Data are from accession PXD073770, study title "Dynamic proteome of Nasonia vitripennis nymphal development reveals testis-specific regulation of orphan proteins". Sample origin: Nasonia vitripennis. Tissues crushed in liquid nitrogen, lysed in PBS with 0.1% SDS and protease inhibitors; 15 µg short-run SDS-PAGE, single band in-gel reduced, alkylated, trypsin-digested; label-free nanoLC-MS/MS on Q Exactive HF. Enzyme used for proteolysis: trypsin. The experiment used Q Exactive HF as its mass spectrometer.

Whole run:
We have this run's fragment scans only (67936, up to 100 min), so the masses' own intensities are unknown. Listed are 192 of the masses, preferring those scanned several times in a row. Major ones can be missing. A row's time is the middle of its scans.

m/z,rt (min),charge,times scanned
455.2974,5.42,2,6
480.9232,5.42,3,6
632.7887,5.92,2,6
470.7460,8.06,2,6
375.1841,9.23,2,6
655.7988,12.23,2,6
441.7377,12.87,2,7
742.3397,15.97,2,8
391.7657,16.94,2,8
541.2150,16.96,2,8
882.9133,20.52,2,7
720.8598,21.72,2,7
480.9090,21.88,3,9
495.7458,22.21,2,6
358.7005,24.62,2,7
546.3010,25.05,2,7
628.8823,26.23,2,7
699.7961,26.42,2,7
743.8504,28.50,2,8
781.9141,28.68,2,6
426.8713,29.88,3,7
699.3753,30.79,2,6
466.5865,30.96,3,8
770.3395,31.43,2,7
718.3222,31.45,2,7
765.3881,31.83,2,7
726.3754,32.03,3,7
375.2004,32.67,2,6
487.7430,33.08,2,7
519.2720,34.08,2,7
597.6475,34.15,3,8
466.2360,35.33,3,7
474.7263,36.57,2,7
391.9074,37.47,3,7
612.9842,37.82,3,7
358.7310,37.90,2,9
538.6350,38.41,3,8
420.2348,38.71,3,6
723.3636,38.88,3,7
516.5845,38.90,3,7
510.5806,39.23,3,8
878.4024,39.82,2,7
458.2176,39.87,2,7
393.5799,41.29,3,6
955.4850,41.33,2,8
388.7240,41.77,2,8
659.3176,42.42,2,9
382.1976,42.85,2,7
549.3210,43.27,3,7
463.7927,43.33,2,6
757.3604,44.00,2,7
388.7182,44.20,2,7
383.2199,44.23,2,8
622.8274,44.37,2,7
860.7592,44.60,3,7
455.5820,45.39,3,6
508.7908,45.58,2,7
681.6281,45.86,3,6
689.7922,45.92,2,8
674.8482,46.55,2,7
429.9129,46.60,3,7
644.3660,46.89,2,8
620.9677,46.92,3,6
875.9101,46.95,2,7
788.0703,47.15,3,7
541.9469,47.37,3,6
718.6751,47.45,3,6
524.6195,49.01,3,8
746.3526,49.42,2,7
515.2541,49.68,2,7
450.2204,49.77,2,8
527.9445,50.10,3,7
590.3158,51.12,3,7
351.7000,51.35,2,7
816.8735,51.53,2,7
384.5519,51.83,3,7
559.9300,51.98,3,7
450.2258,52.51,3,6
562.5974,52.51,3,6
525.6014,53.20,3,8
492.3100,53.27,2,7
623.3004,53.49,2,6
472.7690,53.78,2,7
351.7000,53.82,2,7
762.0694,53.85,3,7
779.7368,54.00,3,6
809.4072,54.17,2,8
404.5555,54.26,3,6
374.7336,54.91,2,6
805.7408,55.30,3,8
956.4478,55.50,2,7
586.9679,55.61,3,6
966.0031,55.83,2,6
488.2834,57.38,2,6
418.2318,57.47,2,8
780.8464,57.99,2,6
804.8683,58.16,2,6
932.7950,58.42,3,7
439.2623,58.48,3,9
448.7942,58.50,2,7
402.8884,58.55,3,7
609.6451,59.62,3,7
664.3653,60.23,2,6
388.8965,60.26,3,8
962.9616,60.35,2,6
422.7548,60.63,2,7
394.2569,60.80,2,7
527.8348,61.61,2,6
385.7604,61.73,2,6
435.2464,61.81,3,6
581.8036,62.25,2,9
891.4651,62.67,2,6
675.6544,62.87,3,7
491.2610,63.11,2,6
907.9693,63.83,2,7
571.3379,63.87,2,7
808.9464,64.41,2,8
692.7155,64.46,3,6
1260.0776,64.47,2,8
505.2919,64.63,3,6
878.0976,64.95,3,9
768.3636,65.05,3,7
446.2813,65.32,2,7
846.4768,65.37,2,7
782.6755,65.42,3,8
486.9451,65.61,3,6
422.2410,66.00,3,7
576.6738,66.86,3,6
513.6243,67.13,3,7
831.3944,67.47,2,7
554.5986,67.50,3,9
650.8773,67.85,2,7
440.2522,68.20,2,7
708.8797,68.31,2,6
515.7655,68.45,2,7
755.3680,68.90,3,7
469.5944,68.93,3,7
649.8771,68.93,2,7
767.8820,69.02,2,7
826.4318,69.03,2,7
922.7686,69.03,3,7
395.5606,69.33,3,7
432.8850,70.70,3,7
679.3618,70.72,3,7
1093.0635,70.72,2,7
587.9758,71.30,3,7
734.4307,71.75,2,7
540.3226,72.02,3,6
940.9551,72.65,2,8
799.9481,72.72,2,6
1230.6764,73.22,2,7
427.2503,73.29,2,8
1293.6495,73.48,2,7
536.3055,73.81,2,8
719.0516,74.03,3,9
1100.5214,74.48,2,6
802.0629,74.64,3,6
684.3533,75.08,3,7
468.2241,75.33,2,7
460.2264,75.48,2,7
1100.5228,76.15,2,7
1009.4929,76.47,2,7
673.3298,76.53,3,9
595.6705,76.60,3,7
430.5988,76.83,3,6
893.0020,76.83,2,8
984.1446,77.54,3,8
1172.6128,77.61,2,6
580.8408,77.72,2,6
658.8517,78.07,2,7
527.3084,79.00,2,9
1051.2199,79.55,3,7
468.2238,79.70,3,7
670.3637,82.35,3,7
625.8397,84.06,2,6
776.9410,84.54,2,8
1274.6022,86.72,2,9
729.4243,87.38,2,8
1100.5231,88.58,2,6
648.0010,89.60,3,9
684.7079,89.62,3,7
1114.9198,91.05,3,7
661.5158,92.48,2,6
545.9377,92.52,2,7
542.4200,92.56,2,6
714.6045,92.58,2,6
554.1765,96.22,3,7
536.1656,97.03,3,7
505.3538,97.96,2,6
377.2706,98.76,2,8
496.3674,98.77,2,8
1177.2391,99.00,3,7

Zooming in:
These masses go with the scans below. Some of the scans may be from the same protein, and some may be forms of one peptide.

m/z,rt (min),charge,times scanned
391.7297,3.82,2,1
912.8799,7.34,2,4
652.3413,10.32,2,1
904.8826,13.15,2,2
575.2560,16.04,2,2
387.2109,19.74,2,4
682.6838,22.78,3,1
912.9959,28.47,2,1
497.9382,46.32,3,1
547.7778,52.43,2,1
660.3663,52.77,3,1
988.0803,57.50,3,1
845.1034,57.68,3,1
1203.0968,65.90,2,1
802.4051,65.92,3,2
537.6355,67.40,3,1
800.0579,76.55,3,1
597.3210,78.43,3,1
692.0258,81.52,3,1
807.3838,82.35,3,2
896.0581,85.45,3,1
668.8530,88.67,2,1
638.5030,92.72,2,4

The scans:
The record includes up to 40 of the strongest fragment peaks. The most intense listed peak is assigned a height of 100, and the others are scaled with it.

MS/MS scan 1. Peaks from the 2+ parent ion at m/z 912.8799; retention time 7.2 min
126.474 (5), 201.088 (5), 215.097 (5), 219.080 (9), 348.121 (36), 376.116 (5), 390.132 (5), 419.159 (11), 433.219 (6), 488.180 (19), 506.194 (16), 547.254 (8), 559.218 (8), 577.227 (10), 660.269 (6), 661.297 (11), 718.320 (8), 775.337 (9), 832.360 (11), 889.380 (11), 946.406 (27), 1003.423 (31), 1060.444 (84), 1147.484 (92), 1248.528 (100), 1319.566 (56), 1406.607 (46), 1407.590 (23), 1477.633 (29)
Fragment matches:
b2 201.088
internal M(+15.99)A 219.080
b3 348.121
b4 419.159
y5 433.219
b5-H2O 488.180
b5 506.194
y7 547.254
b6-H2O 559.218
b6 577.227
b7-H2O 660.269
y9 661.297
y10 718.320
y11 775.337
y12 832.360
y13 889.380
y14 946.406
y15 1003.423
y16 1060.444
y17 1147.484
y18 1248.528
y19 1319.566
y20 1406.607
y21 1477.633
Leading candidate: AEM(+15.99)ASATSGGGGGGGGGGGGSGGR (near certain, 99%)
Source protein: RRM domain-containing protein (100123675, A0A7M7PZM6)

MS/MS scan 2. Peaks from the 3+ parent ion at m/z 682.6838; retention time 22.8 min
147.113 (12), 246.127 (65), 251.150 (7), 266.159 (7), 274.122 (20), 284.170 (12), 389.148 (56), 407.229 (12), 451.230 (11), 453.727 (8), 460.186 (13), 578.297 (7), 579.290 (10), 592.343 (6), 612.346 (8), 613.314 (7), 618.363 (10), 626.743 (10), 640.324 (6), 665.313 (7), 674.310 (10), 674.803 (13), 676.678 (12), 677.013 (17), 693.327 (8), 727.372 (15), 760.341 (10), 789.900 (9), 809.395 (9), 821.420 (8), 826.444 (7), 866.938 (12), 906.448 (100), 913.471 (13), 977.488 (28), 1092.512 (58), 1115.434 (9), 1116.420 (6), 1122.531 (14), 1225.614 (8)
Fragment matches:
y1 147.113
y2-H2O 266.159
y2 284.170
b4 451.230
y16+++ 578.297
b5 579.290
y6 612.346
y12++ 613.314
prec-H2O+++ 676.678
prec-NH3+++ 677.013
b6 693.327
y7 727.372
y15-NH3++ 789.900
b7 821.420
y8 826.444
y16++ 866.938
y9 913.471
y12 1225.614
Leading candidate: (+42.01)-ASLHQNKPSQSVDSVAAHK (near certain, 99%)
Source protein: Insulin-degrading enzyme (A0A7M7PZX8)
Another precursor seems to contribute: C(+57.02)LDAPGC(+57.02)GPYKK/2 at m/z 683.32, with b2 274.122, b3 389.148, b4 460.186, y5 592.343, y7 809.395, y8 906.448, y9 977.488, y10 1092.512

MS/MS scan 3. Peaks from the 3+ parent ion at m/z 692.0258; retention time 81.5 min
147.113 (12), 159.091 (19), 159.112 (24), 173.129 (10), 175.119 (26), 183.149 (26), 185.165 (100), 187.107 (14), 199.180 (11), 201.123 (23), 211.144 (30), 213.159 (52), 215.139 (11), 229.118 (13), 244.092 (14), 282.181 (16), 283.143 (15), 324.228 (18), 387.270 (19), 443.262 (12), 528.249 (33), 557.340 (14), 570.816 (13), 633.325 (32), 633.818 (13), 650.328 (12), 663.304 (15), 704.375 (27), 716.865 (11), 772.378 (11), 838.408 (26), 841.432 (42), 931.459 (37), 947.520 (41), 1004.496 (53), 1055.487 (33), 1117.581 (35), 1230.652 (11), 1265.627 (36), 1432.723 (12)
Fragment matches:
internal SV-CO 159.112
internal IS-CO 173.129
y1 175.119
a2 185.165
internal SV 187.107
internal IS 201.123
b2 213.159
internal DI 229.118
internal DQ 244.092
b3-H2O 282.181
y3 387.270
y6 704.375
y12++ 716.865
y13-NH3++ 772.378
y14++ 838.408
y7 841.432
y16++ 931.459
y8 1004.496
y9 1117.581
y12 1432.723
Leading candidate: VISVDQSDIIYHAMDIVR (near certain, 99%)
Source protein: type I protein arginine methyltransferase (100122160, A0A7M7QAJ3)

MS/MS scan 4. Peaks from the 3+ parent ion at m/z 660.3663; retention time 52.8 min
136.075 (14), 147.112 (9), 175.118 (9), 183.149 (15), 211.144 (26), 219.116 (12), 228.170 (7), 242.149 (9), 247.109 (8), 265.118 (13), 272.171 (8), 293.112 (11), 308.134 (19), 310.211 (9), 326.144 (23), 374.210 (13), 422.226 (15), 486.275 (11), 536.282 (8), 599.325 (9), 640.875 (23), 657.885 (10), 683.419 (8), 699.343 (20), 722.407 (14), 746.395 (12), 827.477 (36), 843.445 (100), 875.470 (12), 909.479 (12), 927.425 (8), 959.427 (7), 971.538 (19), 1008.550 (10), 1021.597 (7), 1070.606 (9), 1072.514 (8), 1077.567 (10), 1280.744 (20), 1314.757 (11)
Fragment matches:
imm(Y) 136.075
y1 175.118
internal PL-CO 183.149
internal PL 211.144
internal VK 228.170
y2 272.171
b3-H2O 308.134
internal PLV 310.211
b3 326.144
y7++ 422.226
y8++ 486.275
b5 536.282
y5 599.325
y11++ 640.875
b6 699.343
y12++ 722.407
y6 746.395
y14++ 827.477
y7 843.445
b8 909.479
y8 971.538
b9 1008.550
y9 1070.606
y11 1280.744
Leading candidate: TSHPLYPLVKPFNNVPR (near certain, 99%)
Source protein: Insulin-degrading enzyme (A0A7M7PZX8)

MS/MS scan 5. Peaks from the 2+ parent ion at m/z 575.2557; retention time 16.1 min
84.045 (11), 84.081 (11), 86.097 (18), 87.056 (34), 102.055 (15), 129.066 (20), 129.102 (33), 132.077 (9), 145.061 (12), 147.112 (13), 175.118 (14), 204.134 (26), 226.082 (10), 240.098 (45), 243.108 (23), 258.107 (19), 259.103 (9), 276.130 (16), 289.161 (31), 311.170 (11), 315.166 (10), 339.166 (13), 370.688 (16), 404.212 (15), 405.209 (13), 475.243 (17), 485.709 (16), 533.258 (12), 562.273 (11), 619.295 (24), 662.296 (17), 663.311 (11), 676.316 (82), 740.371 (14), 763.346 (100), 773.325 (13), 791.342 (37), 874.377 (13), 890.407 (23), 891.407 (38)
Fragment matches:
imm(Q-NH3) 84.045
imm(N) 87.056
b2 145.061
y1 175.118
internal NQ 243.108
b3 259.103
y3 289.161
y4 475.243
y5 562.273
y6 619.295
y7 676.316
y8 763.346
y9-NH3 874.377
y9 891.407
Leading candidate: GSNQSGGSWGGR (near certain, 99%)
Source protein: RRM domain-containing protein (100123675, A0A7M7PZM6)

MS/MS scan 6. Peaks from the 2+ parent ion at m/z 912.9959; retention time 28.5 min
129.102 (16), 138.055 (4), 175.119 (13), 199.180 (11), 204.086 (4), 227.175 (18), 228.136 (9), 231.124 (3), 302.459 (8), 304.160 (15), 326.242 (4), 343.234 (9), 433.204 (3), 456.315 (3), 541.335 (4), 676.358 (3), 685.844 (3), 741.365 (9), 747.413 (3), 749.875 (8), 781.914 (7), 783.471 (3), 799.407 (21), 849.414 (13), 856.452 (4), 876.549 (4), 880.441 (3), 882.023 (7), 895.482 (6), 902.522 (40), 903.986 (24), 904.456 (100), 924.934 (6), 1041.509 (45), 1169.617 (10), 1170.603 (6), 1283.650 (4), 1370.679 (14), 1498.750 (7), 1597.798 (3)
Fragment matches:
y1 175.119
a2 199.180
b2 227.175
internal VQ 228.136
y2 304.160
b3 326.242
y3 433.204
b5 541.335
y11++ 685.844
y12-NH3++ 741.365
y12++ 749.875
b7 783.471
y13++ 799.407
b8-H2O 902.522
prec-NH3++ 903.986
y7 904.456
y8 1041.509
y9 1169.617
y10 1283.650
y11 1370.679
y12 1498.750
y13 1597.798
Leading candidate: IIVQSNKHPQFVEER as its M+1 isotope (near certain, 99%)
Source protein: Insulin-degrading enzyme (A0A7M7PZX8)

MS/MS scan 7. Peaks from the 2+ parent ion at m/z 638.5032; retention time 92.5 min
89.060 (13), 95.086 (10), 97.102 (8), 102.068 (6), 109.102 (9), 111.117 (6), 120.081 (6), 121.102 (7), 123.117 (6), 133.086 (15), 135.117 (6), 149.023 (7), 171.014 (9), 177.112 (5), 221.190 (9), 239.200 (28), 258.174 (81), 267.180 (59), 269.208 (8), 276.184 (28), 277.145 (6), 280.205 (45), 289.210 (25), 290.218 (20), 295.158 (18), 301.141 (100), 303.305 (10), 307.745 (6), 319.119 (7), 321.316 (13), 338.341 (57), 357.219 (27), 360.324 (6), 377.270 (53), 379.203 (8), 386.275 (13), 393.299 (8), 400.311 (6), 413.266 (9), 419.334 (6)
Fragment matches: none made
Leading candidate: unidentified

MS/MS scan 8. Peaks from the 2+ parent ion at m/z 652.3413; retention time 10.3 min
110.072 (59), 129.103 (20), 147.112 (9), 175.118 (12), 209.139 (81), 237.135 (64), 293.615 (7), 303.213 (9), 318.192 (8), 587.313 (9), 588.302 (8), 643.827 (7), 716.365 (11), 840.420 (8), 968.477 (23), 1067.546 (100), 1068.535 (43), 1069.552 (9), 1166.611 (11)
Fragment matches:
imm(H) 110.072
y1 175.118
a2 209.139
b2 237.135
y2 303.213
b3-H2O 318.192
prec-NH3++ 643.827
y7 840.420
y8 968.477
y9 1067.546
y10 1166.611
Leading candidate: HVVQYTSGEKR (near certain, 99%)
Source protein: Prohormone-3 (A0A7M7LM77)

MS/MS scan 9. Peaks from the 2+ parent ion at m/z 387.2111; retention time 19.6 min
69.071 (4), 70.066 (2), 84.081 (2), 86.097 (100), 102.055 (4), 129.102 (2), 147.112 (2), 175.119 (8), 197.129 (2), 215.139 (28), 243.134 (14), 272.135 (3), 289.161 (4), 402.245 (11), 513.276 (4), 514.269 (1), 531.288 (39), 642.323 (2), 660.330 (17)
Fragment matches:
imm(L/I) 86.097
imm(E) 102.055
y1 175.119
a2 215.139
b2 243.134
y2-H2O 272.135
y5-H2O 513.276
y5-NH3 514.269
y5 531.288
y6-H2O 642.323
y6 660.330
Leading candidate: LEGALDR (likely, 65%)
Source protein: Insulin-degrading enzyme (A0A7M7PZX8), if the peptide is right

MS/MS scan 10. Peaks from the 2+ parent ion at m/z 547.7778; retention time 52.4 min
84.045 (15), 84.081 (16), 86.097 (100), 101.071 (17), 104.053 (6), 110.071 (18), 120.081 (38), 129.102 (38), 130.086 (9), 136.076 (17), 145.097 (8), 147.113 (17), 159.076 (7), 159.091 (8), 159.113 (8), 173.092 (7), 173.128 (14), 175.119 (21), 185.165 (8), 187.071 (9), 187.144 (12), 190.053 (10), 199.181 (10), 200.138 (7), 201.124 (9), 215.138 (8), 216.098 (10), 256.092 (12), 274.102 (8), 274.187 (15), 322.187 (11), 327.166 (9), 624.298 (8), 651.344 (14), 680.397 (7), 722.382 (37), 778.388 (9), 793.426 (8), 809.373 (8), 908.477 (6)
Fragment matches:
imm(E-H2O) 84.045
imm(L/I) 86.097
imm(F) 120.081
a2 159.076
internal SL-CO 173.128
y1 175.119
b2 187.071
internal SL 201.124
b3-H2O 256.092
b3 274.102
y2 322.187
y5 651.344
y6 722.382
y8 908.477
Leading candidate: ADSVASLEFR (near certain, 99%)
Source protein: F-BAR domain only protein 2 (A0A7M7J2U1)

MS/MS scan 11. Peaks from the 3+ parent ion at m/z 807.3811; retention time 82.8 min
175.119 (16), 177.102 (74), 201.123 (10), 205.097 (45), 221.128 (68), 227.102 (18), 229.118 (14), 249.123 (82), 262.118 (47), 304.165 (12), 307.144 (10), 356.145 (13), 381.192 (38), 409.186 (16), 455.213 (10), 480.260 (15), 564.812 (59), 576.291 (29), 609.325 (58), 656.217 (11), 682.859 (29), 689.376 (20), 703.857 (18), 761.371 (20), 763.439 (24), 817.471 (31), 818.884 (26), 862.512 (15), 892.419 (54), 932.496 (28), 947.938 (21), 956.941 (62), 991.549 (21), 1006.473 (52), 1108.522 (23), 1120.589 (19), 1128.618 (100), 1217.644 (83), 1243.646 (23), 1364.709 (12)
Fragment matches:
y1 175.119
a2 177.102
internal VE-CO 201.123
b2 205.097
internal VE 229.118
b3 262.118
internal GFV 304.165
a4 381.192
b4 409.186
y9++ 564.812
y4 576.291
y5 689.376
y11++ 703.857
y12++ 761.371
y6 817.471
y13++ 818.884
y14++ 892.419
y7 932.496
y15-H2O++ 947.938
y15++ 956.941
y16++ 1006.473
y18++ 1108.522
y9 1128.618
y10 1243.646
Leading candidate: GFGFVEFDDYDPVDKIC(+57.02)LQR (near certain, 99%)
Source protein: RRM domain-containing protein (100123675, A0A7M7PZM6)

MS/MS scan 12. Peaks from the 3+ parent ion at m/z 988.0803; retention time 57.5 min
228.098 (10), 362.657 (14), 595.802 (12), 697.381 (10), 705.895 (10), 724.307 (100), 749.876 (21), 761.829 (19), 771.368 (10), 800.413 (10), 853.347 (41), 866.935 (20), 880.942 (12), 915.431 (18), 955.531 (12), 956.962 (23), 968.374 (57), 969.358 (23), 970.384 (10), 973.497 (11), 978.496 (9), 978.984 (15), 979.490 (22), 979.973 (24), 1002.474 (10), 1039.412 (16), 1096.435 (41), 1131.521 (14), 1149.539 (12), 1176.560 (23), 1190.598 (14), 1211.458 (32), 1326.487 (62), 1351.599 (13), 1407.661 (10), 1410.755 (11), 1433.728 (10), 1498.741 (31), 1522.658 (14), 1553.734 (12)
Fragment matches:
b3-H2O 228.098
y5++ 362.657
y5 724.307
b15++ 761.829
b7 771.368
y6 853.347
b9 915.431
y7 968.374
y8 1039.412
y9 1096.435
b11-H2O 1131.521
b11 1149.539
y10 1211.458
y11 1326.487
b13 1351.599
b15 1522.658
Leading candidate: SSAFLQHGSSFSDNGLDDGADEPC(+57.02)YER as its M+1 isotope (near certain, 98%)
Source protein: Prohormone-3 (A0A7M7LM77)

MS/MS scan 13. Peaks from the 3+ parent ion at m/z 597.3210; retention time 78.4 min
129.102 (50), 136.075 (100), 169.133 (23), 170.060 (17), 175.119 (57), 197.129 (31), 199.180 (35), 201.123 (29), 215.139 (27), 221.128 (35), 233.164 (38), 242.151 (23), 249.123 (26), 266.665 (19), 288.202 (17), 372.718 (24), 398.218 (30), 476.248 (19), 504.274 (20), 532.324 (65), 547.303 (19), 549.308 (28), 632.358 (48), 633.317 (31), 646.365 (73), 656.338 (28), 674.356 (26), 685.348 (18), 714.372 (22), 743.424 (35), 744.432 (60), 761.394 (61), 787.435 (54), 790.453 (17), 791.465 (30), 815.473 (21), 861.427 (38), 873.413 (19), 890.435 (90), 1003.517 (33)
Fragment matches:
y1 175.119
y4++ 266.665
y2 288.202
b4 476.248
y4 532.324
y5 646.365
b6-H2O 656.338
b6 674.356
y6 761.394
b7 787.435
y7-NH3 873.413
y7 890.435
y8 1003.517
Leading candidate: AEKFPTIIEDNPFIR (near certain, 99%)
Source protein: Insulin-degrading enzyme (A0A7M7PZX8)
Another precursor seems to contribute: GKEGLEAIQDLEESLR/3 at m/z 596.31, with y4 504.274, y5 633.317, b7 685.348, y7 861.427

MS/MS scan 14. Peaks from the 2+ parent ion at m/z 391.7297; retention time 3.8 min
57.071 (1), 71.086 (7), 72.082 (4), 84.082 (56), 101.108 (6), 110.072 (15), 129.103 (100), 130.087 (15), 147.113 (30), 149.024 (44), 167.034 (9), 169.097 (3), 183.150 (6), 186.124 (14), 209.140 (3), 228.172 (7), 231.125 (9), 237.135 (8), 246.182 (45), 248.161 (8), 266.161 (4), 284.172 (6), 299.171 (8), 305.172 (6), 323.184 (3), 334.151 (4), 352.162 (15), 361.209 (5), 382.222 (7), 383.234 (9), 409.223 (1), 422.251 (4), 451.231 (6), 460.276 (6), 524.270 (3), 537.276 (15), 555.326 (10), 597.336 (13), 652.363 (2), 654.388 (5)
Fragment matches:
imm(V) 72.082
imm(K-NH3) 84.082
imm(K) 101.108
imm(H) 110.072
y1-H2O 129.103
y1-NH3 130.087
y1 147.113
b2-NH3 169.097
b2 186.124
y2-H2O 228.172
y2 246.182
y5++ 299.171
b3-H2O 305.172
b3 323.184
internal HVD 352.162
y3 361.209
b4 422.251
internal HVDV 451.231
y4 460.276
b5 537.276
y5 597.336
Leading candidate: GKHVDVK (near certain, 99%)
Source protein: RRM domain-containing protein (100123675, A0A7M7PZM6)

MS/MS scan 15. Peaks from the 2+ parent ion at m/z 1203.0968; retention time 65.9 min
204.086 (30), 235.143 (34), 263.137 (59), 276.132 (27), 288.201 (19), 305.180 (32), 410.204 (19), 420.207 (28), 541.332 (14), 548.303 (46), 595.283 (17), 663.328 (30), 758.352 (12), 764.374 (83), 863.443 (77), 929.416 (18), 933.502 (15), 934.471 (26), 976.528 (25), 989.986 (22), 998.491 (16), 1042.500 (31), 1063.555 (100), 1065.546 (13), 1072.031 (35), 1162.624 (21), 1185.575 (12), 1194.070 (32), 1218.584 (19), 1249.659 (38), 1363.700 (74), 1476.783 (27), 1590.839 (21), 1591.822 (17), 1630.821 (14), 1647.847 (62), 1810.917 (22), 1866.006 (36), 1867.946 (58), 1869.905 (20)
Fragment matches:
a2 235.143
b2 263.137
internal FQ 276.132
y3 305.180
b3 410.204
y4 420.207
y5 548.303
b5 595.283
y6 663.328
b6 758.352
y7 764.374
y8 863.443
b8 929.416
y18++ 934.471
y9 976.528
y19-NH3++ 989.986
y19++ 998.491
b9 1042.500
y10 1063.555
y20++ 1072.031
y11 1162.624
y12 1249.659
y13 1363.700
y14 1476.783
y15 1590.839
y16-NH3 1630.821
y16 1647.847
y17 1810.917
y18 1867.946
Leading candidate: VYFQGYGNINSVSIVTDKDTGK (very likely, 90%)
Source protein: RRM domain-containing protein (100123675, A0A7M7PZM6)

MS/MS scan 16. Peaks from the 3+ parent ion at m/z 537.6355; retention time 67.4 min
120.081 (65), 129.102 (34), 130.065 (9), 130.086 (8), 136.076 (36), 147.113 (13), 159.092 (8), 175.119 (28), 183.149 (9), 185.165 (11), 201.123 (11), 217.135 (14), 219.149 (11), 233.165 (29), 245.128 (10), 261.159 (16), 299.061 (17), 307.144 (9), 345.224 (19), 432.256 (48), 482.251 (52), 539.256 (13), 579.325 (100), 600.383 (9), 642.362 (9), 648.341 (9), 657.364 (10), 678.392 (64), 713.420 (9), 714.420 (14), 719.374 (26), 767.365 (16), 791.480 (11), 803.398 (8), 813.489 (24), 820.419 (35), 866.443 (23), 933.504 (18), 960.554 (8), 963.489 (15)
Fragment matches:
imm(F) 120.081
imm(Y) 136.076
y1 175.119
y3 345.224
y4 432.256
y5 579.325
y6 678.392
y7 791.480
b7-NH3 803.398
b7 820.419
b8 933.504
Leading candidate: TKEQLGYIVFSGIR (near certain, 98%)
Source protein: Insulin-degrading enzyme (A0A7M7PZX8)

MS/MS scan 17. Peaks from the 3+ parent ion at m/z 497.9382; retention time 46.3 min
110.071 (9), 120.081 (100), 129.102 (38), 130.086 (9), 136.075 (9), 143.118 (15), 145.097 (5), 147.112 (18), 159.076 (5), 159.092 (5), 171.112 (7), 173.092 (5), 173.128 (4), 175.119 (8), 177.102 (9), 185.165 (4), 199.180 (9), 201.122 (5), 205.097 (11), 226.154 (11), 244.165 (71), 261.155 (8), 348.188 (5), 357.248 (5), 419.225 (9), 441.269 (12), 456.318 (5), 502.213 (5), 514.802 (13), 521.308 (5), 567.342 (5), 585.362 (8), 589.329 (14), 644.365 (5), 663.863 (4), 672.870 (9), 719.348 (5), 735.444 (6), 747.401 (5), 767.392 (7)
Fragment matches:
imm(F) 120.081
y1-H2O 129.102
y1-NH3 130.086
y1 147.112
internal GT 159.076
a2 177.102
b2 205.097
y2-H2O 226.154
y2 244.165
y3 357.248
y4 456.318
y5 585.362
y12++ 644.365
y13-H2O++ 663.863
y13++ 672.870
Leading candidate: FGTGSKDTLEVIPK (near certain, 99%)
Source protein: Insulin-degrading enzyme (A0A7M7PZX8)
Another precursor seems to contribute: TAEEALESAGLASNK/3 at m/z 497.58, with b2 173.092, y2 261.155, y3 348.188, y4 419.225, b5 502.213, y6 589.329, y8 747.401

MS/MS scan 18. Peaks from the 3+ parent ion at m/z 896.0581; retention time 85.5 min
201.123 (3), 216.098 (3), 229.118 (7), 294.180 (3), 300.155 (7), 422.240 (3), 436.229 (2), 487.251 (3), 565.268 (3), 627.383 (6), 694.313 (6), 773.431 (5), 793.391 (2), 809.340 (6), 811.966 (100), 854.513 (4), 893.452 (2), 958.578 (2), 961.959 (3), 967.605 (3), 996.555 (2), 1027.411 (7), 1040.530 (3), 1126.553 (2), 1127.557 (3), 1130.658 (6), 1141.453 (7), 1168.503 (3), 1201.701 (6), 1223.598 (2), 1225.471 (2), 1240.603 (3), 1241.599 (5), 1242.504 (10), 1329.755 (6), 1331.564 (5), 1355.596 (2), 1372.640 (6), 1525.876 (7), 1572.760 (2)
Fragment matches:
a2 201.123
b2 229.118
b3 300.155
y3 436.229
y4 565.268
y5 694.313
y6 809.340
y8 1027.411
y9 1141.453
b10 1168.503
y10-NH3 1225.471
y10 1242.504
b11 1331.564
y11 1355.596
Leading candidate: IDAFMESMKDYITNMSDEEFNR (near certain, 99%)
Source protein: Insulin-degrading enzyme (A0A7M7PZX8)
Another precursor seems to contribute: GLPPVQAYLNIPEIIR/2 at m/z 897.02, with y5 627.383, y7 854.513, y9 1130.658, y11 1329.755, y13 1525.876

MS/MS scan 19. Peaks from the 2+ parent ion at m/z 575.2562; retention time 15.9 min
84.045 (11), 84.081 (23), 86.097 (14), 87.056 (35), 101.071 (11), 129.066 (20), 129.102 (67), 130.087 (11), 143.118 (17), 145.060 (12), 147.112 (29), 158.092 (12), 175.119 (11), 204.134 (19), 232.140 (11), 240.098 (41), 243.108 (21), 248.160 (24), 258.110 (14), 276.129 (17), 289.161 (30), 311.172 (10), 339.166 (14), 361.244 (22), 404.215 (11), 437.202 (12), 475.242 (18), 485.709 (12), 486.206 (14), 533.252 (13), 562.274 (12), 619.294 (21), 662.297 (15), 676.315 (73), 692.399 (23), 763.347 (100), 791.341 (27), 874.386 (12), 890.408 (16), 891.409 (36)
Same precursor as scan 5 and at about the same time. The peaks in common include scan 5's y1, y3, y4, y5, y6, y7, y8 and y9.
Fragment matches:
imm(Q-NH3) 84.045
imm(N) 87.056
imm(Q) 101.071
b2 145.060
y1-NH3 158.092
y1 175.119
y2 232.140
y3 289.161
y9-H2O++ 437.202
y4 475.242
y5 562.274
y6 619.294
y7 676.315
y8 763.347
y9-NH3 874.386
y9 891.409
Leading candidate: GSNQSGGSWGGR (near certain, 99%)
Source protein: RRM domain-containing protein (100123675, A0A7M7PZM6)

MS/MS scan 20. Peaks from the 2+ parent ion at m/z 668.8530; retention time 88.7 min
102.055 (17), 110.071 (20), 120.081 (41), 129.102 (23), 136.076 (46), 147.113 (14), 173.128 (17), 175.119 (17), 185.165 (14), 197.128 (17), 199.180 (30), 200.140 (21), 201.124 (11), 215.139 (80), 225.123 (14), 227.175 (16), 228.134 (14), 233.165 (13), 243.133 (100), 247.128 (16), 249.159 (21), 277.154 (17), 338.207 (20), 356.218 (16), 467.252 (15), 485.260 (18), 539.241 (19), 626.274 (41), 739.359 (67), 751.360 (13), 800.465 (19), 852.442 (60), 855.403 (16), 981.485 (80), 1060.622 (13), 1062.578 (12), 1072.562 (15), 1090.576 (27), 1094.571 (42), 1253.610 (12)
Fragment matches:
a1 102.055
imm(F) 120.081
y1 175.119
a2 215.139
b2-H2O 225.123
b2 243.133
b3-H2O 338.207
b3 356.218
y8 981.485
y9 1094.571
Leading candidate: ELLIDC(+57.02)LSFAR (long shot, 35%)
Source protein: Transmembrane protein 49 (A0A7M7QKA6), if the peptide is right

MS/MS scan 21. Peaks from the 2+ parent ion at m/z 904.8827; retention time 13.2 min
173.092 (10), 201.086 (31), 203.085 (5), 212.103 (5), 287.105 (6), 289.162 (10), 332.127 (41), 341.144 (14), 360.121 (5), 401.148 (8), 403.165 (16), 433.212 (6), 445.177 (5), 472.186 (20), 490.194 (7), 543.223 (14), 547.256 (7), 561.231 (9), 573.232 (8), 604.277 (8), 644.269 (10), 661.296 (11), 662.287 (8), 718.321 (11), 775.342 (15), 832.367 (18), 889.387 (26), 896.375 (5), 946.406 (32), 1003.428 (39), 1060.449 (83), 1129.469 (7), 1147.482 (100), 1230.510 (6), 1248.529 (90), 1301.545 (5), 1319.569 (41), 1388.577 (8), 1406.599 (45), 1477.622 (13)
Relative to scan 1, the neutral mass is about 15.99 Da lighter. Shared peaks include that scan's y14, y15, y16, y17, y18, y19, y20 and y21. Shifted by that mass: scan 1's b3 to 332.127, b4 to 403.165, b5 to 490.194, b6 to 561.231.
Fragment matches:
a2 173.092
b2 201.086
internal MA 203.085
y3 289.162
b3 332.127
b4 403.165
y5 433.212
b5-H2O 472.186
b5 490.194
b6-H2O 543.223
y7 547.256
b6 561.231
y8 604.277
b7-H2O 644.269
y9 661.296
b7 662.287
y10 718.321
y11 775.342
y12 832.367
y13 889.387
prec-NH3++ 896.375
y14 946.406
y15 1003.428
y16 1060.449
y17-H2O 1129.469
y17 1147.482
y18-H2O 1230.510
y18 1248.529
y19-H2O 1301.545
y19 1319.569
y20-H2O 1388.577
y20 1406.599
y21 1477.622
Leading candidate: AEMASATSGGGGGGGGGGGGSGGR (near certain, 99%)
Source protein: RRM domain-containing protein (100123675, A0A7M7PZM6)

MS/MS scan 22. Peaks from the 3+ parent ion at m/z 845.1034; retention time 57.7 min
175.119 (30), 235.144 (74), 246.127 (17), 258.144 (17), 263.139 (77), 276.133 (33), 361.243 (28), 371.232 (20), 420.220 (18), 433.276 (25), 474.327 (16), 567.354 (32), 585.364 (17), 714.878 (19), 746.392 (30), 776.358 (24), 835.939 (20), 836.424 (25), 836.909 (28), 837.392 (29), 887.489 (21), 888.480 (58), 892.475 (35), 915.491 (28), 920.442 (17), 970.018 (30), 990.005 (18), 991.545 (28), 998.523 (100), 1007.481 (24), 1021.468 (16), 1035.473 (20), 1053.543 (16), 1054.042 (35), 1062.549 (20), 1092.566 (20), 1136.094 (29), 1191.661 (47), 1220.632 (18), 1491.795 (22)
Against scan 15, the neutral mass is about 128.11 Da heavier. The peaks in common include that scan's b2. Moved by the same mass, divided by the ion's charge: that scan's y7 to 892.475 (y8 here), y8 to 991.545 (y9 here), y10 to 1191.661 (y11 here), y13 to 1491.795 (y14 here), y18++ to 998.523 (y19++ here).
Fragment matches:
a2 235.144
b2 263.139
internal FQ 276.133
y4 433.276
y17++ 888.480
y8 892.475
y18++ 970.018
y19-NH3++ 990.005
y9 991.545
y19++ 998.523
y20-H2O++ 1053.543
y20-NH3++ 1054.042
y20++ 1062.549
y21++ 1136.094
y11 1191.661
y14 1491.795
Leading candidate: VYFQGYGNINSVSIVTDKDTGKK (very likely, 90%)
Source protein: RRM domain-containing protein (100123675, A0A7M7PZM6)

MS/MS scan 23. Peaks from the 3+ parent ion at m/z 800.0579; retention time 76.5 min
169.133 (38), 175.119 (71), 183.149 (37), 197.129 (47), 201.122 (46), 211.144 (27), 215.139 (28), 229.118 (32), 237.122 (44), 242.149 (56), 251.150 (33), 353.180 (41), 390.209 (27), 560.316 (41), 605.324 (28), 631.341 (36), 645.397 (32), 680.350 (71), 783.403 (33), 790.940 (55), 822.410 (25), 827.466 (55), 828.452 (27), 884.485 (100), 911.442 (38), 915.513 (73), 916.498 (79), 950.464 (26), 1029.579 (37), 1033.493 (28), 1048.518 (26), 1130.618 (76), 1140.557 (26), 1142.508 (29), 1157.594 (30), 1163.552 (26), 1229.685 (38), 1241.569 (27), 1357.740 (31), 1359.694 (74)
Fragment matches:
y6 631.341
y8 827.466
y9 884.485
y11-NH3 1140.557
b9 1142.508
y11 1157.594
b10 1241.569
Leading candidate: MC(+57.02)SYFKDPLVC(+57.02)IGPVAADQVK (very likely, 90%)
Source protein: Prohormone-3 (A0A7M7LM77)

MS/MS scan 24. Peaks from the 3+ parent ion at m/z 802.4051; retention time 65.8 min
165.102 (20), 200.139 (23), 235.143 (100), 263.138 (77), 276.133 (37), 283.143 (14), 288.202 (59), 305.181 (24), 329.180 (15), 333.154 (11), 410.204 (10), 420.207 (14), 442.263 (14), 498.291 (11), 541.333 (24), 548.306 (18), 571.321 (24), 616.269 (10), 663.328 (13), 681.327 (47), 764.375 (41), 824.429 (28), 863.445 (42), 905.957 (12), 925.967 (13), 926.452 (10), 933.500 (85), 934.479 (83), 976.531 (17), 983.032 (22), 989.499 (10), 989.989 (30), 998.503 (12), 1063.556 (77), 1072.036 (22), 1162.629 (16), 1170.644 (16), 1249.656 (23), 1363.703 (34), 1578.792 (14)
Same neutral mass as scan 15, in a different charge state and at about the same time. Shared peaks include that scan's y9, y10, y11, y12, y13, y18++, y19++ and y20++.
Fragment matches:
a2 235.143
b2 263.138
internal FQ 276.133
y3 305.181
internal FQG 333.154
b3 410.204
y4 420.207
y5 548.306
y6 663.328
y7 764.375
y16++ 824.429
y8 863.445
y17++ 905.957
y18-NH3++ 925.967
y18++ 934.479
y9 976.531
y19-H2O++ 989.499
y19-NH3++ 989.989
y19++ 998.503
y10 1063.556
y20++ 1072.036
y11 1162.629
y12 1249.656
y13 1363.703
Leading candidate: VYFQGYGNINSVSIVTDKDTGK (near certain, 99%)
Source protein: RRM domain-containing protein (100123675, A0A7M7PZM6)
Another precursor seems to contribute: AKEIVPGDVVEVSVGDKIPADIR/3 at m/z 802.78, with b2 200.139, y2 288.202, b3 329.180, b4 442.263, b5 541.333, y5 571.321, y11 1170.644

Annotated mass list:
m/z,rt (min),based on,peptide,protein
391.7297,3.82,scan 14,GKHVDVK,RRM domain-containing protein (A0A7M7PZM6)
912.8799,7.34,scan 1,AEM(+15.99)ASATSGGGGGGGGGGGGSGGR,RRM domain-containing protein (A0A7M7PZM6)
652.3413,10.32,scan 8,HVVQYTSGEKR,Prohormone-3 (A0A7M7LM77)
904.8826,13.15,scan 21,AEMASATSGGGGGGGGGGGGSGGR,RRM domain-containing protein (A0A7M7PZM6)
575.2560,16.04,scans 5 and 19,GSNQSGGSWGGR,RRM domain-containing protein (A0A7M7PZM6)
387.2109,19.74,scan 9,LEGALDR (uncertain),"Insulin-degrading enzyme (A0A7M7PZX8), if the peptide is right"
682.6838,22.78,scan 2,(+42.01)-ASLHQNKPSQSVDSVAAHK,Insulin-degrading enzyme (A0A7M7PZX8)
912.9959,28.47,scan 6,IIVQSNKHPQFVEER as its M+1 isotope,Insulin-degrading enzyme (A0A7M7PZX8)
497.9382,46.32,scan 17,FGTGSKDTLEVIPK,Insulin-degrading enzyme (A0A7M7PZX8)
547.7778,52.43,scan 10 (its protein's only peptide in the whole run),ADSVASLEFR,F-BAR domain only protein 2 (A0A7M7J2U1) (rests on one peptide)
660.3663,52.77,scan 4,TSHPLYPLVKPFNNVPR,Insulin-degrading enzyme (A0A7M7PZX8)
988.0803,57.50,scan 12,SSAFLQHGSSFSDNGLDDGADEPC(+57.02)YER as its M+1 isotope,Prohormone-3 (A0A7M7LM77)
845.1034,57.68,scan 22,VYFQGYGNINSVSIVTDKDTGKK,RRM domain-containing protein (A0A7M7PZM6)
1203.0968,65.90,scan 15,VYFQGYGNINSVSIVTDKDTGK,RRM domain-containing protein (A0A7M7PZM6)
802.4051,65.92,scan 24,VYFQGYGNINSVSIVTDKDTGK,RRM domain-containing protein (A0A7M7PZM6)
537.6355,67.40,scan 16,TKEQLGYIVFSGIR,Insulin-degrading enzyme (A0A7M7PZX8)
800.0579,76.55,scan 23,MC(+57.02)SYFKDPLVC(+57.02)IGPVAADQVK,Prohormone-3 (A0A7M7LM77)
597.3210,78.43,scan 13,AEKFPTIIEDNPFIR,Insulin-degrading enzyme (A0A7M7PZX8)
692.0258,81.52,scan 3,VISVDQSDIIYHAMDIVR,type I protein arginine methyltransferase (A0A7M7QAJ3)
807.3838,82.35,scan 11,GFGFVEFDDYDPVDKIC(+57.02)LQR,RRM domain-containing protein (A0A7M7PZM6)
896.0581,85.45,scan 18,IDAFMESMKDYITNMSDEEFNR,Insulin-degrading enzyme (A0A7M7PZX8)
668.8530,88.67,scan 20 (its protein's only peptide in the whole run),ELLIDC(+57.02)LSFAR (only a guess),"Transmembrane protein 49 (A0A7M7QKA6), if the peptide is right (rests on one peptide)"
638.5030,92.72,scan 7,not assigned,-

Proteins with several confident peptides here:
- Scans 1, 5, 11, 14, 15, 19, 21, 22 and 24: 6 peptides of RRM domain-containing protein (100123675, A0A7M7PZM6). These scans cover residues 126-148, 150-169, 175-181, 187-210 and 225-236 of its 371 residues.
- Scans 2, 4, 6, 13, 16, 17 and 18: 7 peptides of Insulin-degrading enzyme (A0A7M7PZX8). These scans cover residues 2-20, 206-219, 531-545, 813-826, 836-872 and 991-1007 of its 1016 residues. Scan 9 may belong here too.
- Scans 8, 12 and 23: 3 peptides of Prohormone-3 (A0A7M7LM77). These scans cover residues 49-75 and 177-208 of its 222 residues.